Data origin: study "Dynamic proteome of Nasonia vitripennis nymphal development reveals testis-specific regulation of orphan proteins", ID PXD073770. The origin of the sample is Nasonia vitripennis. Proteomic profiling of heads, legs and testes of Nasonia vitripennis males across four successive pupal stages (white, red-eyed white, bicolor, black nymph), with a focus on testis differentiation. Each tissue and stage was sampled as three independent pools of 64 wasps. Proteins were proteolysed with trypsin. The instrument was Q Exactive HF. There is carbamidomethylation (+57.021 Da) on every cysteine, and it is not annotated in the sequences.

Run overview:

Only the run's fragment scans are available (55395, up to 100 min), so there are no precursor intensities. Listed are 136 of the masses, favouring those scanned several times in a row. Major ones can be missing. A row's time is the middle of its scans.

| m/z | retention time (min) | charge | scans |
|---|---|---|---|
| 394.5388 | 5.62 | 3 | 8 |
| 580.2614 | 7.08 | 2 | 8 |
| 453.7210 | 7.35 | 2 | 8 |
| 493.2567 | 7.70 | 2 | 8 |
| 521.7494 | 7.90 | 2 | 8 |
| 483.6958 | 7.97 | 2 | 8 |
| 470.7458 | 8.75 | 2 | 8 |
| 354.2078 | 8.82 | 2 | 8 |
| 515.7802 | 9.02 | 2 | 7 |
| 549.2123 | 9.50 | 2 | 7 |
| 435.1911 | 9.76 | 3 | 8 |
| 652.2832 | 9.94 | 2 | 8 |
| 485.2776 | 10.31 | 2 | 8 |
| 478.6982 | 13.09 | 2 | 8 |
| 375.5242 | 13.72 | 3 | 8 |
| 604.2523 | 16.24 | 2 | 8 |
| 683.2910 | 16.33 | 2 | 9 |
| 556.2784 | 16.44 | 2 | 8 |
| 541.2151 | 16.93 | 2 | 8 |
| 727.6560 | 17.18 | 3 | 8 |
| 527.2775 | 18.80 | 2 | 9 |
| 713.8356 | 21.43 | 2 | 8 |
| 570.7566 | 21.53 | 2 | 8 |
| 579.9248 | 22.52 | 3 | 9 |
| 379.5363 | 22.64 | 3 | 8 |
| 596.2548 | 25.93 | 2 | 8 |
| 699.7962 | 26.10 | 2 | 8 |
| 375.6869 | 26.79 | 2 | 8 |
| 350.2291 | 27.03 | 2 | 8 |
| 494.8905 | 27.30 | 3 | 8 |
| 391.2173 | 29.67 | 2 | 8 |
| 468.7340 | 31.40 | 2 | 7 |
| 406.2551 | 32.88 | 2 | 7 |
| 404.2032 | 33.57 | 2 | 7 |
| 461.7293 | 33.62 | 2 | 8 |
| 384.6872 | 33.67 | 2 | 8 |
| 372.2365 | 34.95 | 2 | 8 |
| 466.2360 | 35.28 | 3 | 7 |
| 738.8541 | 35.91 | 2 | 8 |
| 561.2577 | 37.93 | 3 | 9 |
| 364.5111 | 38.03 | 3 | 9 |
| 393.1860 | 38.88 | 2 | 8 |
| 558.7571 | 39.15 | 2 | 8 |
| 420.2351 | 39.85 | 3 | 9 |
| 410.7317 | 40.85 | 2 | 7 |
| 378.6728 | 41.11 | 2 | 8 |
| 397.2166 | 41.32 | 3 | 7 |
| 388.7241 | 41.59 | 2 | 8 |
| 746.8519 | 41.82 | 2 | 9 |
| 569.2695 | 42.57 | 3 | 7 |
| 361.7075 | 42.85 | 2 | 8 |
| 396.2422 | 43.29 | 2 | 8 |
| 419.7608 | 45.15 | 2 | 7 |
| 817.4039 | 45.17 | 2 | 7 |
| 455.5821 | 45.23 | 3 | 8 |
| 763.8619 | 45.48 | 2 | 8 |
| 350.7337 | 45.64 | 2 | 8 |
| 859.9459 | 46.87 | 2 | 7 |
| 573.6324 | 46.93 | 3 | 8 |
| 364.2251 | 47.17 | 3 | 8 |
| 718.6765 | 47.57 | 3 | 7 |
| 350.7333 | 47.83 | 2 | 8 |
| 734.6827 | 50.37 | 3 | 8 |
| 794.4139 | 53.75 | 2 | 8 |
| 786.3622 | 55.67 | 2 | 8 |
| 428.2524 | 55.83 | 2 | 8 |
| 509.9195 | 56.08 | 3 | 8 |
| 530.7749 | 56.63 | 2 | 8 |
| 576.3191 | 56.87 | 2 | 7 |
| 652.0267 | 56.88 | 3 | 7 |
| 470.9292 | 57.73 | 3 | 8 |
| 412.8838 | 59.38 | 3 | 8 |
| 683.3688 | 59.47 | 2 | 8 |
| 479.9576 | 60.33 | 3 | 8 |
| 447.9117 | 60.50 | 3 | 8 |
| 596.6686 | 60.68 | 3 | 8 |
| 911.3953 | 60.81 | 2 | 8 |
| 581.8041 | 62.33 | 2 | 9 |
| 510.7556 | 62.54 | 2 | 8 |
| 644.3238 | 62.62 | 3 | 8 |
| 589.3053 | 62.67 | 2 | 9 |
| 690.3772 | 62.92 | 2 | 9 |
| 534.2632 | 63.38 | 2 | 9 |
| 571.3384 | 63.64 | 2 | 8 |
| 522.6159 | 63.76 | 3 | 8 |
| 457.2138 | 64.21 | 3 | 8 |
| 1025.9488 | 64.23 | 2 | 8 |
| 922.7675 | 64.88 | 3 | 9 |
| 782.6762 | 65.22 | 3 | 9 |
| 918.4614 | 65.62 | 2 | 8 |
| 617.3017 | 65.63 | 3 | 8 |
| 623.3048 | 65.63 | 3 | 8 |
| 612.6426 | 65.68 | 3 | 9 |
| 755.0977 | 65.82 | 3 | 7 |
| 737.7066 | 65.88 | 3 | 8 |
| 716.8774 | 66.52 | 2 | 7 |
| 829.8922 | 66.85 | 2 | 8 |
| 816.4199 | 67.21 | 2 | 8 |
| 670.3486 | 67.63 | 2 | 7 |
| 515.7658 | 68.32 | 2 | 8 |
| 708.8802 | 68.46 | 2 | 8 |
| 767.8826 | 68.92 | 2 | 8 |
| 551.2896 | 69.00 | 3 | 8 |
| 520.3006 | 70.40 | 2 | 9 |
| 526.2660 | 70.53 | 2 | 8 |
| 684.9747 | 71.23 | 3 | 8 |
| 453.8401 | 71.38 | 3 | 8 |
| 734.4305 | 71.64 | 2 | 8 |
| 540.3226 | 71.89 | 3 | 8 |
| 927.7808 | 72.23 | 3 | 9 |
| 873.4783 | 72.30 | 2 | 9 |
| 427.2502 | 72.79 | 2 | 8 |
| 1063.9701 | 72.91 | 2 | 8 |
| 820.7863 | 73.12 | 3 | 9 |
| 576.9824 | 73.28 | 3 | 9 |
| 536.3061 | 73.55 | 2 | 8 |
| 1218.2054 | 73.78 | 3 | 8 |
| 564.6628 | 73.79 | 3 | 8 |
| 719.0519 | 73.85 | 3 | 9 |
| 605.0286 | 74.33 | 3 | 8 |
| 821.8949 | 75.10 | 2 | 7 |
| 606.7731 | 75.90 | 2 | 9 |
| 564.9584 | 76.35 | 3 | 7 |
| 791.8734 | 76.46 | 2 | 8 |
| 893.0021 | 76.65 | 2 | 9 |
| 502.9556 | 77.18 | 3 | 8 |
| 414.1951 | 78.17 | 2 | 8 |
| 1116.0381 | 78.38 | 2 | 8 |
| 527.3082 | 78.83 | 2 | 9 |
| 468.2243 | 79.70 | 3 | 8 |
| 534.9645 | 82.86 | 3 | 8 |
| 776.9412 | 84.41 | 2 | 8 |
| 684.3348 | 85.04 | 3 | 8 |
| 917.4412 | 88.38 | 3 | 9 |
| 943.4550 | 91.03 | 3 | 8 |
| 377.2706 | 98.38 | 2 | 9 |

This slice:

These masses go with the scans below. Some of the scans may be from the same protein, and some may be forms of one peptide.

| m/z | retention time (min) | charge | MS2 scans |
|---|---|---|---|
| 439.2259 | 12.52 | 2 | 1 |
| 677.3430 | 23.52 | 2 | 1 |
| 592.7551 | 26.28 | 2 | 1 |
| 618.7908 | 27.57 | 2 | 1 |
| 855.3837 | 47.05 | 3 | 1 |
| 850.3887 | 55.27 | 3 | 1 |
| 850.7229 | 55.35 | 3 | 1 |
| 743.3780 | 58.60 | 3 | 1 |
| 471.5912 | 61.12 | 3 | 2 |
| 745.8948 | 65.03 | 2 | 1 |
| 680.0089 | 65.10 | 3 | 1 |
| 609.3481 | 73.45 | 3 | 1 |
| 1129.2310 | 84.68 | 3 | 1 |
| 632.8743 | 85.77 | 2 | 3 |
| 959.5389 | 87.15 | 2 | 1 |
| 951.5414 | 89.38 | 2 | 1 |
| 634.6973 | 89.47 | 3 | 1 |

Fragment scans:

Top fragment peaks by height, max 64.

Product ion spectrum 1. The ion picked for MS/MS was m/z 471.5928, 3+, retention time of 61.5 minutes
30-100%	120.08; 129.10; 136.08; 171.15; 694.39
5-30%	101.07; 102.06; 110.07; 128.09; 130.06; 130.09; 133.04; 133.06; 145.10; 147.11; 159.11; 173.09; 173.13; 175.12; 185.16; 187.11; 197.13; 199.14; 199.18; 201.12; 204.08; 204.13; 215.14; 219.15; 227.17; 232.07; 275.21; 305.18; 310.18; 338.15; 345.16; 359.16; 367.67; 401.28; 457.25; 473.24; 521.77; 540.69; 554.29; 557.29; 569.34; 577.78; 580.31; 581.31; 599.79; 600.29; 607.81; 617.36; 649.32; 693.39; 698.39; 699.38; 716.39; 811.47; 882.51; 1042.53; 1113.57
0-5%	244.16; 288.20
Fragment assignments: 147.11 -> y1 +K, 275.21 -> y2 +K, 569.34 -> y4 +FF, 698.39 -> y5 +E, 811.47 -> y6 +L, 882.51 -> y7 +A, 1042.53 -> y8 +C, 521.77 -> y8^2+, 1113.57 -> y9 +A, 557.29 -> y9^2+, 607.81 -> y10^2+ +T, 199.14 -> b2 +VV, 129.10 -> y1-18, 130.09 -> y1-17, 171.15 -> a2, 345.16 -> internal CAL, 102.06 -> immonium E, 120.08 -> immonium F, 133.04 -> immonium C(cam)
Sequences that fit: {"VVTACALEFFKK": "99%"}

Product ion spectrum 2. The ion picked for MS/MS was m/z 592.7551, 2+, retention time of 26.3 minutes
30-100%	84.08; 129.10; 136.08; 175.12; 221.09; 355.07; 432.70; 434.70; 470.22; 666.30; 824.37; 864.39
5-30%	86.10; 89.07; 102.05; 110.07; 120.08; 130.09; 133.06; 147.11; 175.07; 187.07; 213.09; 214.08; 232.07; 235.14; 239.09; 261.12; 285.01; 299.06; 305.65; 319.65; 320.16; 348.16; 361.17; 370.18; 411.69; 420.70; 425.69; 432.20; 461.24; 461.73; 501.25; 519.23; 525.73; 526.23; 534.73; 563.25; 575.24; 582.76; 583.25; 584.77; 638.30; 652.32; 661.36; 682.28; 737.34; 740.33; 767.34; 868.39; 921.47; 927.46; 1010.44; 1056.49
Fragment assignments: 175.12 -> y1 +R, 432.20 -> y3 +PC, 519.23 -> y4 +S, 666.30 -> y5 +F, 737.34 -> y6 +A, 824.37 -> y7 +S, 1010.44 -> y9 +GE, 175.07 -> b2 +SS, 214.08 -> b3-18, 102.05 -> immonium E, 120.08 -> immonium F
Sequences that fit: {"SSGESAFSPCR": "99%"}

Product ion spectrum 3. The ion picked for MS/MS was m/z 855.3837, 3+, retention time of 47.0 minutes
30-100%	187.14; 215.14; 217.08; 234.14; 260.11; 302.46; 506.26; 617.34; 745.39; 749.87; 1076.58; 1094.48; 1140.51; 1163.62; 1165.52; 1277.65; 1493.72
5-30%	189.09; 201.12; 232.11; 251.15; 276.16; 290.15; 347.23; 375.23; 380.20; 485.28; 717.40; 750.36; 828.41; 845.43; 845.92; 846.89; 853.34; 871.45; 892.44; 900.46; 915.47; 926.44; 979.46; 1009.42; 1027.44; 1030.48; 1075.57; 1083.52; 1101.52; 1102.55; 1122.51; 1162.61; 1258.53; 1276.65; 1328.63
Fragment assignments: 276.16 -> y2 +TR, 375.23 -> y3 +V, 617.34 -> y6 +GNA, 745.39 -> y7 +Q, 892.44 -> y8 +M(ox), 979.46 -> y9 +S, 1094.48 -> y10 +D, 1165.52 -> y11 +A, 260.11 -> b2 +VC, 1027.44 -> b9, 1140.51 -> b10 +I, 1101.52 -> y11-64, 1009.42 -> b9-18, 1122.51 -> b10-18, 232.11 -> a2
Sequences that fit: {"VCWVGHNSSICVADSM(ox)QGNAVTR": "99%"}

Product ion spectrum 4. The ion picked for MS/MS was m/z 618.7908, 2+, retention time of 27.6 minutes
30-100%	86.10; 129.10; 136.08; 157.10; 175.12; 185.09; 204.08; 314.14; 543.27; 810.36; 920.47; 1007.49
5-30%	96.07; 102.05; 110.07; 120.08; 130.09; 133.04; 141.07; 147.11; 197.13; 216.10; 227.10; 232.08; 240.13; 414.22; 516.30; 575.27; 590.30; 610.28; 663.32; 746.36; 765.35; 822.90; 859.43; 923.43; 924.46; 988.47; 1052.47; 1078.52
Fragment assignments: 175.12 -> y1 +R, 663.32 -> y5, 810.36 -> y6 +M(ox), 1052.47 -> y8 +EL, 575.27 -> y9^2+ +P, 185.09 -> b2 +SP, 314.14 -> b3 +E, 746.36 -> y6-64, 543.27 -> y9-64^2+, 157.10 -> a2, 610.28 -> prec-17^2+, 86.10 -> immonium L/I, 102.05 -> immonium E
Sequences that fit: {"SPELM(ox)M(ox)NNLR": "99%"}

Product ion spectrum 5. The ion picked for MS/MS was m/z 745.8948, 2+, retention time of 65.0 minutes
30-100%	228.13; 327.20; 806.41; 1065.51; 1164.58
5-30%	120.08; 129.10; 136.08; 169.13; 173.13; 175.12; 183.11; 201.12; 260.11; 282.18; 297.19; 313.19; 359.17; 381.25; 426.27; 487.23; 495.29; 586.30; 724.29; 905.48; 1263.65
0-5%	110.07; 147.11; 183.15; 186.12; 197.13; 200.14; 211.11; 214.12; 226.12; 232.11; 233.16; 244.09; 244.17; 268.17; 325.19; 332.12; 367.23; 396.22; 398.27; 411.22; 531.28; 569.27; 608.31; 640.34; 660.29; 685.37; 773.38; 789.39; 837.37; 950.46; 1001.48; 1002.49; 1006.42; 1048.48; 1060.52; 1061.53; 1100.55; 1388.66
Fragment assignments: 175.12 -> y1 +R, 608.31 -> y5, 806.41 -> y7 +PT, 905.48 -> y8 +V, 1065.51 -> y9 +C, 1164.58 -> y10 +V, 1263.65 -> y11 +V, 228.13 -> b2 +LN, 327.20 -> b3 +V, 426.27 -> b4 +V, 586.30 -> b5 +C, 685.37 -> b6 +V, 789.39 -> y7-17, 1048.48 -> y9-17, 211.11 -> b2-17, 569.27 -> b5-17, 1100.55 -> b10-17, 200.14 -> a2, 398.27 -> a4, 169.13 -> internal VP-28, 186.12 -> internal NV-28, 197.13 -> internal VP, 214.12 -> internal NV, 232.11 -> internal VC-28, 260.11 -> internal VC, 313.19 -> internal NVV, 359.17 -> internal VVC, 120.08 -> immonium F
Sequences that fit: {"LNVVCVPTSFQAR": "99%"}
Probable co-eluting peptide: AGPVVDILGDEM(ox)TR, 2+, precursor 744.87. Ions: 226.12 -> b3, 325.19 -> b4, 724.29 -> y6, 837.37 -> y7, 950.46 -> y8

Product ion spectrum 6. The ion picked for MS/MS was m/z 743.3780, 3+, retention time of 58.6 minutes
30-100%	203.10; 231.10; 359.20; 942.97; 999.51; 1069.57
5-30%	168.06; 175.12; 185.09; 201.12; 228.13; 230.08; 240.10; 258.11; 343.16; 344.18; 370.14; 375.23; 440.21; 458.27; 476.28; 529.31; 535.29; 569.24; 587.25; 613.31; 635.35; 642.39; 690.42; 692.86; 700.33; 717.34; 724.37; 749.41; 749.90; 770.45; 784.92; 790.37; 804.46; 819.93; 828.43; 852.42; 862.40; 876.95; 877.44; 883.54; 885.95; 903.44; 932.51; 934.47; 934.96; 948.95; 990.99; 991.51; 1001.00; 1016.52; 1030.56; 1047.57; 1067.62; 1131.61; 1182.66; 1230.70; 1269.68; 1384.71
Fragment assignments: 175.12 -> y1 +R, 375.23 -> y3 +SI, 476.28 -> y4 +T, 690.42 -> y6 +TI, 804.46 -> y7 +N, 932.51 -> y8 +Q, 1069.57 -> y9 +H, 535.29 -> y9^2+, 1182.66 -> y10 +I, 1269.68 -> y11 +S, 635.35 -> y11^2+, 1384.71 -> y12 +D, 692.86 -> y12^2+, 749.41 -> y13^2+ +L, 784.92 -> y14^2+ +A, 828.43 -> y15^2+ +S, 885.95 -> y16^2+ +D, 942.97 -> y17^2+ +N, 999.51 -> y18^2+ +I, 231.10 -> b2 +TE, 344.18 -> b3 +I, 458.27 -> y4-18, 819.93 -> y15-17^2+, 876.95 -> y16-18^2+, 877.44 -> y16-17^2+, 990.99 -> y18-17^2+, 440.21 -> b4-18, 203.10 -> a2, 201.12 -> internal SI, 228.13 -> internal IN, 230.08 -> internal ND, 343.16 -> internal IND, 749.90 -> y13^2+ 13C
Sequences that fit: {"TEINDSALDSIHQNTITSIR": "99%"}

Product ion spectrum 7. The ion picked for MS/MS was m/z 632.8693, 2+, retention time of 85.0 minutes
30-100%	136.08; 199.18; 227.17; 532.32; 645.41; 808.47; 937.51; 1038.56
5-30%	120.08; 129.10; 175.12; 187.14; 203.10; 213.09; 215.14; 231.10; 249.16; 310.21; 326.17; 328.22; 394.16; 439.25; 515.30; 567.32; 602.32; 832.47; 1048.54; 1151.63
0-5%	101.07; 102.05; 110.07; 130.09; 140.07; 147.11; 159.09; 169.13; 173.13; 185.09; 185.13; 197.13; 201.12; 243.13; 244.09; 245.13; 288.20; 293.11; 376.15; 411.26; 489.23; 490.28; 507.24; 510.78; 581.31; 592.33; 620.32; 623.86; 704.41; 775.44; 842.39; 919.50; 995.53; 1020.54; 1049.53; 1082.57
Fragment assignments: 175.12 -> y1 +R, 288.20 -> y2 +L, 532.32 -> y4 +PF, 645.41 -> y5 +L, 808.47 -> y6 +Y, 937.51 -> y7 +E, 1038.56 -> y8 +T, 1151.63 -> y9 +L, 227.17 -> b2 +LL, 328.22 -> b3 +T, 515.30 -> y4-17, 919.50 -> y7-18, 1020.54 -> y8-18, 510.78 -> y8-18^2+, 567.32 -> y9-18^2+, 310.21 -> b3-18, 439.25 -> b4-18, 602.32 -> b5-18, 199.18 -> a2, 623.86 -> prec-18^2+, 187.14 -> internal LT-28, 197.13 -> internal LT-18, 203.10 -> internal TE-28, 213.09 -> internal TE-18, 215.14 -> internal LT, 231.10 -> internal TE, 245.13 -> internal PF, 293.11 -> internal EY, 376.15 -> internal TEY-18, 394.16 -> internal TEY, 507.24 -> internal LTEY, 102.05 -> immonium E, 120.08 -> immonium F, 136.08 -> immonium Y
Sequences that fit: {"LLTEYLPFLR": "99%"}
Probable co-eluting peptide: NQEVDIISYGATIMAIR, 3+, precursor 632.00. Ions: 704.41 -> y6, 775.44 -> y7, 832.47 -> y8, 995.53 -> y9, 1082.57 -> y10

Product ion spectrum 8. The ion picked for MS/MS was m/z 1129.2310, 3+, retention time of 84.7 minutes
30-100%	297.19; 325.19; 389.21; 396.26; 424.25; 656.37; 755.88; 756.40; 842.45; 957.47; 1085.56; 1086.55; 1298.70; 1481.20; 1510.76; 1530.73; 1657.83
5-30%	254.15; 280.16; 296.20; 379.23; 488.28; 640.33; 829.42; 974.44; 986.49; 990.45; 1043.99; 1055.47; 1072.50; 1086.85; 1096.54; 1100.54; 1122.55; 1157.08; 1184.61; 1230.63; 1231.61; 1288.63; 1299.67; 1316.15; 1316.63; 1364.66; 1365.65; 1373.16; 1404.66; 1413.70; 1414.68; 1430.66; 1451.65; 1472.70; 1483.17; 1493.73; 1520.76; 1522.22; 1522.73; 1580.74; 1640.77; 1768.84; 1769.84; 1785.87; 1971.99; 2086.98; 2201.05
Fragment assignments: 389.21 -> y3 +NQK, 488.28 -> y4 +V, 280.16 -> y5^2+ +A, 656.37 -> y6 +P, 842.45 -> y7 +W, 957.47 -> y8 +D, 1085.56 -> y9 +K, 1510.76 -> y13, 755.88 -> y13^2+, 1657.83 -> y14 +F, 829.42 -> y14^2+, 1785.87 -> y15 +Q, 986.49 -> y16^2+ +W, 1043.99 -> y17^2+ +D, 1100.54 -> y18^2+ +L, 1157.08 -> y19^2+ +I, 1230.63 -> y20^2+ +F, 1316.15 -> y22^2+ +GN, 1373.16 -> y23^2+ +N, 1430.66 -> y24^2+ +D, 1481.20 -> y25^2+ +T, 1530.73 -> y26^2+ +V, 325.19 -> b4, 424.25 -> b5 +V, 640.33 -> b7 +TD, 1072.50 -> b11, 1298.70 -> b13 +IL, 1413.70 -> b14 +D, 1971.99 -> b18, 2086.98 -> b19 +D, 2201.05 -> b20 +N, 1493.73 -> y13-17, 1640.77 -> y14-17, 1768.84 -> y15-17, 1364.66 -> y23-17^2+, 1472.70 -> y25-17^2+, 1522.22 -> y26-17^2+, 1055.47 -> b11-17, 1404.66 -> b25-18^2+, 297.19 -> a4, 396.26 -> a5, 254.15 -> internal GPV, 296.20 -> internal PVV, 1522.73 -> y26-17^2+ 13C, 1769.84 -> y15-17 13C
Sequences that fit: {"AGPVVTDNGNFILDWQFPDNVKDWPAVNQK at M+1": "99%"}

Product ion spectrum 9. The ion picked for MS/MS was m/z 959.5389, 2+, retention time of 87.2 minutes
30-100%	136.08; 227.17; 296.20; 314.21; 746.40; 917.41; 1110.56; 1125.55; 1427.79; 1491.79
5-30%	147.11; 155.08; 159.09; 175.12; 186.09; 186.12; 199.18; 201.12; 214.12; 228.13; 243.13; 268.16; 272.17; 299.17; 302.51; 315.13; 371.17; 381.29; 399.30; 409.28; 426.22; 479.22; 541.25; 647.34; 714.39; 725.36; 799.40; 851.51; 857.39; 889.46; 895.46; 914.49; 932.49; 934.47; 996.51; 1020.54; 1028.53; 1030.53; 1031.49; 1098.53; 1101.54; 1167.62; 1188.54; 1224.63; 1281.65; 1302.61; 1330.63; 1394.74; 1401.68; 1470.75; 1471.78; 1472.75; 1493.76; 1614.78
Fragment assignments: 147.11 -> y1 +K, 479.22 -> y4 +NM(ox)A, 725.36 -> y6 +FV, 895.46 -> y8 +GL, 996.51 -> y9 +T, 1125.55 -> y10 +E, 1224.63 -> y11 +V, 1394.74 -> y13 +GL, 1491.79 -> y14 +P, 746.40 -> y14^2+, 227.17 -> b2 +LL, 314.21 -> b3 +S, 201.12 -> y2-17, 1427.79 -> y14-64, 714.39 -> y14-64^2+, 296.20 -> b3-18, 409.28 -> b4-18, 199.18 -> a2, 155.08 -> internal PG, 186.12 -> internal VN-28, 214.12 -> internal VN, 268.16 -> internal IPG
Sequences that fit: {"LLSIPGLVETGLFVNM(ox)AK": "99%"}

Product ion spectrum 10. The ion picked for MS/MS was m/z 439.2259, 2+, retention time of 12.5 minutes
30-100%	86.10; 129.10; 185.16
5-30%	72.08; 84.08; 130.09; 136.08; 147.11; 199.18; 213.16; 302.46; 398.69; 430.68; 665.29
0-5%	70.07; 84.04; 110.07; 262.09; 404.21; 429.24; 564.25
Fragment assignments: 147.11 -> y1 +K, 404.21 -> y4 +AAD, 564.25 -> y5 +C, 665.29 -> y6 +T, 213.16 -> b2 +IV, 129.10 -> y1-18, 130.09 -> y1-17, 185.16 -> a2, 262.09 -> internal TC, 72.08 -> immonium V, 84.08 -> immonium K-17, 86.10 -> immonium L/I
Sequences that fit: {"IVTCAADK": "99%"}

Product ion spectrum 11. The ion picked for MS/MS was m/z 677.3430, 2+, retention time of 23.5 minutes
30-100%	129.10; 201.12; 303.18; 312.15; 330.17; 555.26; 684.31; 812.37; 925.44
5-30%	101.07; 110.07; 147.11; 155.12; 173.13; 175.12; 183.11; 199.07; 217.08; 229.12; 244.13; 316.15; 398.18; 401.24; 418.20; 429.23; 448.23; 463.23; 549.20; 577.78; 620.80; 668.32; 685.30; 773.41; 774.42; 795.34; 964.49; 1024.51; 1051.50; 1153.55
Fragment assignments: 175.12 -> y1 +R, 303.18 -> y2 +Q, 418.20 -> y3 +D, 555.26 -> y4 +H, 684.31 -> y5 +E, 812.37 -> y6 +Q, 925.44 -> y7 +L, 463.23 -> y7^2+, 1024.51 -> y8 +V, 1153.55 -> y9 +E, 620.80 -> y10^2+ +S, 201.12 -> b2 +LS, 330.17 -> b3 +E, 429.23 -> b4 +V, 1051.50 -> b9, 795.34 -> y6-17, 398.18 -> y6-17^2+, 183.11 -> b2-18, 312.15 -> b3-18, 173.13 -> a2, 401.24 -> a4, 199.07 -> internal SE-18, 217.08 -> internal SE, 229.12 -> internal EV, 316.15 -> internal SEV, 101.07 -> immonium Q, 110.07 -> immonium H
Sequences that fit: {"LSEVLQEHDQR": "99%"}

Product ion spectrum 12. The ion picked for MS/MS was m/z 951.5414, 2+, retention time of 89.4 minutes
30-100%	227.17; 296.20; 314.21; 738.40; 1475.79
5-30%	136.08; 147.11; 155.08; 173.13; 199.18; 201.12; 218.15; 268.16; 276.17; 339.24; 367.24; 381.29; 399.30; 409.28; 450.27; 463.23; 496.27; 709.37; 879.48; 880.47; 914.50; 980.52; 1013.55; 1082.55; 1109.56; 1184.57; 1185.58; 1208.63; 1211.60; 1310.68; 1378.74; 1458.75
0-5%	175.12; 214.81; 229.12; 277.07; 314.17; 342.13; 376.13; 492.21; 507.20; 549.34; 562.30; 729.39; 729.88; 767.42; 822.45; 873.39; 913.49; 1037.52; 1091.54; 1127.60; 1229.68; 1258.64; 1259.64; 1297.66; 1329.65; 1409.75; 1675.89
Compared with scan 9, this peptide measures about 16.00 Da lighter. Shared peaks include scan 9's b2, b3 and y1. Shifted by that mass: scan 9's y4 to 463.23, y6 to 709.37, y8 to 879.48, y9 to 980.52, y10 to 1109.56.
Fragment assignments: 147.11 -> y1 +K, 218.15 -> y2 +A, 463.23 -> y4 +NM, 562.30 -> y5 +V, 709.37 -> y6 +F, 822.45 -> y7 +L, 879.48 -> y8 +G, 980.52 -> y9 +T, 1109.56 -> y10 +E, 1208.63 -> y11 +V, 1378.74 -> y13 +GL, 1475.79 -> y14 +P, 738.40 -> y14^2+, 1675.89 -> y16 +SI, 227.17 -> b2 +LL, 314.21 -> b3 +S, 201.12 -> y2-17, 1091.54 -> y10-18, 729.39 -> y14-18^2+, 729.88 -> y14-17^2+, 296.20 -> b3-18, 409.28 -> b4-18, 199.18 -> a2, 155.08 -> internal PG, 229.12 -> internal VE, 268.16 -> internal IPG, 496.27 -> internal PGLVE
Sequences that fit: {"LLSIPGLVETGLFVNMAK": "99%"}

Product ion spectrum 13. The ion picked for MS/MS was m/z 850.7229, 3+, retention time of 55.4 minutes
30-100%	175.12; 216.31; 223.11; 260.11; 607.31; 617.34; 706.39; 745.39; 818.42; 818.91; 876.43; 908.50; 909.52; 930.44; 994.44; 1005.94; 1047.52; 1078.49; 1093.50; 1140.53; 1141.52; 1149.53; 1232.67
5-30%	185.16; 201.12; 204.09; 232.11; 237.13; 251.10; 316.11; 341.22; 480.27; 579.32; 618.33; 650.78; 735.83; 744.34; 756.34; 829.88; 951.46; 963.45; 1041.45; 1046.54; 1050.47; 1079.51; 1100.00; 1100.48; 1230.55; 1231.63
Fragment assignments: 175.12 -> y1 +R, 617.34 -> y6, 745.39 -> y7 +Q, 876.43 -> y8 +M, 1078.49 -> y10 +DS, 1149.53 -> y11 +A, 260.11 -> b2 +VC, 1140.53 -> b10, 650.78 -> b11^2+ +C, 735.83 -> b13^2+ +VA, 232.11 -> a2, 1141.52 -> b10 13C
Sequences that fit: {"VCWVGHNSSICVADSMQGNAVTR at M+2": "90%"}

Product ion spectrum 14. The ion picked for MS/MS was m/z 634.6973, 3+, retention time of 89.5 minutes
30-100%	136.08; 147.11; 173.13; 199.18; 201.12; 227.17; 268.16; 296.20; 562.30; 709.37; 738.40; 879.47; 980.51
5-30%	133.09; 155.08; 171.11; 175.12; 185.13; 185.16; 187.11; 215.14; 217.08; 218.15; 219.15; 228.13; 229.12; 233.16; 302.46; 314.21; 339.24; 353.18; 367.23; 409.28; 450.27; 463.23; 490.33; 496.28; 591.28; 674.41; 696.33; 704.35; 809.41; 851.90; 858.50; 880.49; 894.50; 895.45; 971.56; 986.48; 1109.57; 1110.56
The same neutral mass as scan 12, in a different charge state and at about the same time. Shared peaks include that scan's y2, y4, y5, y6, y8, y9, y10 and y14^2+.
Fragment assignments: 147.11 -> y1 +K, 218.15 -> y2 +A, 463.23 -> y4 +NM, 562.30 -> y5 +V, 709.37 -> y6 +F, 879.47 -> y8 +GL, 980.51 -> y9 +T, 1109.57 -> y10 +E, 738.40 -> y14^2+, 227.17 -> b2 +LL, 314.21 -> b3 +S, 201.12 -> y2-17, 296.20 -> b3-18, 409.28 -> b4-18, 199.18 -> a2, 155.08 -> internal PG, 171.11 -> internal GL, 229.12 -> internal VE, 268.16 -> internal IPG, 367.23 -> internal PGLV, 496.28 -> internal PGLVE
Sequences that fit: {"LLSIPGLVETGLFVNMAK": "99%"}

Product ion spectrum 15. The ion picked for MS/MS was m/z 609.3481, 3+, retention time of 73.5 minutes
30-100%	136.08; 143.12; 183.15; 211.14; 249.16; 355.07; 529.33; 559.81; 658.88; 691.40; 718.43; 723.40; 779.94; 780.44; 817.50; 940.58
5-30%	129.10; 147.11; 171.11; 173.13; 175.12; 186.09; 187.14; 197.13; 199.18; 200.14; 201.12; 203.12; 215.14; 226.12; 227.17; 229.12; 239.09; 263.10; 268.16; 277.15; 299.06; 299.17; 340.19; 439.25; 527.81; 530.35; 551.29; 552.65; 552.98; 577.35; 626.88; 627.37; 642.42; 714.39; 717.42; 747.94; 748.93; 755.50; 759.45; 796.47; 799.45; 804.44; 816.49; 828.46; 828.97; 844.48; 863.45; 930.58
Fragment assignments: 175.12 -> y1 +R, 559.81 -> y9^2+, 658.88 -> y11^2+ +VV, 723.40 -> y12^2+ +E, 779.94 -> y13^2+ +L, 828.46 -> y14^2+ +P, 552.65 -> y14^3+, 171.11 -> b2 +GL, 268.16 -> b3 +P, 527.81 -> y9-64^2+, 626.88 -> y11-64^2+, 691.40 -> y12-64^2+, 714.39 -> y12-18^2+, 747.94 -> y13-64^2+, 796.47 -> y14-64^2+, 143.12 -> a2, 340.19 -> internal PLE, 439.25 -> internal PLEV, 136.08 -> immonium Y, 552.98 -> y14^3+ 13C, 780.44 -> y13^2+ 13C, 828.97 -> y14^2+ 13C
Sequences that fit: {"GLPLEVVPM(ox)AYVPIRR": "80%"}
Probable co-eluting peptide: YLGQLIPAITK, 2+, precursor 608.87. Ions: 147.11 -> y1, 277.15 -> b2, 529.33 -> y5, 642.42 -> y6, 755.50 -> y7, 940.58 -> y9

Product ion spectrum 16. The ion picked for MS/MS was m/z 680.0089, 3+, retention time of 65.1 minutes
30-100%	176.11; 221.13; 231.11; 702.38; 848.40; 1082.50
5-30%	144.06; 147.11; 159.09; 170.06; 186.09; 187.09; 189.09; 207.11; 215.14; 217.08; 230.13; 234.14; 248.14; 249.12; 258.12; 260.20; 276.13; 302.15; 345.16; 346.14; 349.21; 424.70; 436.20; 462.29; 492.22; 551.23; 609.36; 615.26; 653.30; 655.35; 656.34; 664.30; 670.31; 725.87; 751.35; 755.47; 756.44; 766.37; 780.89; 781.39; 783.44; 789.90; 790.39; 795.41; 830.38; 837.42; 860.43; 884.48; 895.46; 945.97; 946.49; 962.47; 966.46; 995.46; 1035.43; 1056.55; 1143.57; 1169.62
Fragment assignments: 147.11 -> y1 +K, 260.20 -> y2 +I, 755.47 -> y7, 1056.55 -> y10 +DGE, 1169.62 -> y11 +L, 702.38 -> y13^2+ +PH, 795.41 -> y15^2+ +GE, 895.46 -> y17^2+ +AE, 945.97 -> y18^2+ +T, 249.12 -> b2 +FT, 231.11 -> b2-18, 302.15 -> b3-18, 221.13 -> a2, 609.36 -> internal PGDLII
Sequences that fit: {"FTAEGEPHLDGEPGDLIIK": "99%"}
Probable co-eluting peptide: QFSFPSIDSDSK, 2+, precursor 679.32. Ions: 234.14 -> y2, 276.13 -> b2, 436.20 -> y4, 551.23 -> y5, 751.35 -> y7, 848.40 -> y8, 995.46 -> y9, 1082.50 -> y10

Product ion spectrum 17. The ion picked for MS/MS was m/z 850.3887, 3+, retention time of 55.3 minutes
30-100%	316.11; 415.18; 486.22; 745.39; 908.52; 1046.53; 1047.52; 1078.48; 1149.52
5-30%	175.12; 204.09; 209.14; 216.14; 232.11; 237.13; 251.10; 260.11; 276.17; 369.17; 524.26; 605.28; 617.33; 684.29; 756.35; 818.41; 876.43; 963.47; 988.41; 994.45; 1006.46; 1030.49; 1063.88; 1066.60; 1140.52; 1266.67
Fragment assignments: 175.12 -> y1 +R, 276.17 -> y2 +T, 617.33 -> y6, 745.39 -> y7 +Q, 876.43 -> y8 +M, 963.47 -> y9 +S, 1078.48 -> y10 +D, 1149.52 -> y11 +A, 260.11 -> b2 +VC, 1140.52 -> b10, 232.11 -> a2
Sequences that fit: {"VCWVGHNSSICVADSMQGNAVTR at M+1": "90%"}

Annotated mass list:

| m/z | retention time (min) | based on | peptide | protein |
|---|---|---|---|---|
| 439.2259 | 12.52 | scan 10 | IVTCAADK | Actin-related protein 2/3 complex subunit (A0A7M7M205) |
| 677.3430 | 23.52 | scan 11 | LSEVLQEHDQR | Actin-related protein 2/3 complex subunit (A0A7M7M205) |
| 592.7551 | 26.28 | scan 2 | SSGESAFSPCR | NADH dehydrogenase [ubiquinone] 1 alpha subcomplex subunit 8 (A0A7M6UM80) |
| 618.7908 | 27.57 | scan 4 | SPELM(ox)M(ox)NNLR | Actin-related protein 2/3 complex subunit (A0A7M7M205) |
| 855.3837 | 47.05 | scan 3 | VCWVGHNSSICVADSM(ox)QGNAVTR | Actin-related protein 2/3 complex subunit (A0A7M7M205) |
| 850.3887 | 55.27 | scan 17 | VCWVGHNSSICVADSMQGNAVTR at M+1 | Actin-related protein 2/3 complex subunit (A0A7M7M205) |
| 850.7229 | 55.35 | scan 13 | VCWVGHNSSICVADSMQGNAVTR at M+2 | Actin-related protein 2/3 complex subunit (A0A7M7M205) |
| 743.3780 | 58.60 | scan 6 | TEINDSALDSIHQNTITSIR | Actin-related protein 2/3 complex subunit (A0A7M7M205) |
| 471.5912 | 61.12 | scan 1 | VVTACALEFFKK | NADH dehydrogenase [ubiquinone] 1 alpha subcomplex subunit 8 (A0A7M6UM80) |
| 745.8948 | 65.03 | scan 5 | LNVVCVPTSFQAR | Ribose-5-phosphate isomerase (A0A7M7G8M5) |
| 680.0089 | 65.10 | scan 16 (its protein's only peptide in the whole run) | FTAEGEPHLDGEPGDLIIK | J domain-containing protein (A0A7M7IMV5) (rests on one peptide) |
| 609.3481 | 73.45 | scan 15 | GLPLEVVPM(ox)AYVPIRR (uncertain) | Ribose-5-phosphate isomerase (A0A7M7G8M5), if the peptide is right |
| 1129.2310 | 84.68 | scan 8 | AGPVVTDNGNFILDWQFPDNVKDWPAVNQK at M+1 | Ribose-5-phosphate isomerase (A0A7M7G8M5) |
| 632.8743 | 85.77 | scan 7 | LLTEYLPFLR | Actin-related protein 2/3 complex subunit (A0A7M7M205) |
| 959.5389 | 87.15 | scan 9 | LLSIPGLVETGLFVNM(ox)AK | Ribose-5-phosphate isomerase (A0A7M7G8M5) |
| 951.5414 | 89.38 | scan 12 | LLSIPGLVETGLFVNMAK | Ribose-5-phosphate isomerase (A0A7M7G8M5) |
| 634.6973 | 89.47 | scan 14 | LLSIPGLVETGLFVNMAK | Ribose-5-phosphate isomerase (A0A7M7G8M5) |

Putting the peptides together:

- Scans 1 and 2: 2 peptides of NADH dehydrogenase [ubiquinone] 1 alpha subcomplex subunit 8 (A0A7M6UM80). These scans cover residues 64-75 and 94-104 of its 174 residues.
- Scans 3, 4, 6, 7, 10, 11, 13 and 17: 6 peptides of Actin-related protein 2/3 complex subunit (100118079, A0A7M7M205). These scans cover residues 45-55, 68-75, 222-254, 315-334 and 357-366 of its 368 residues.
- Scans 5, 8, 9, 12 and 14: 3 peptides of Ribose-5-phosphate isomerase (A0A7M7G8M5). These scans cover residues 110-122 and 232-279 of its 294 residues. Scan 15 may belong here too.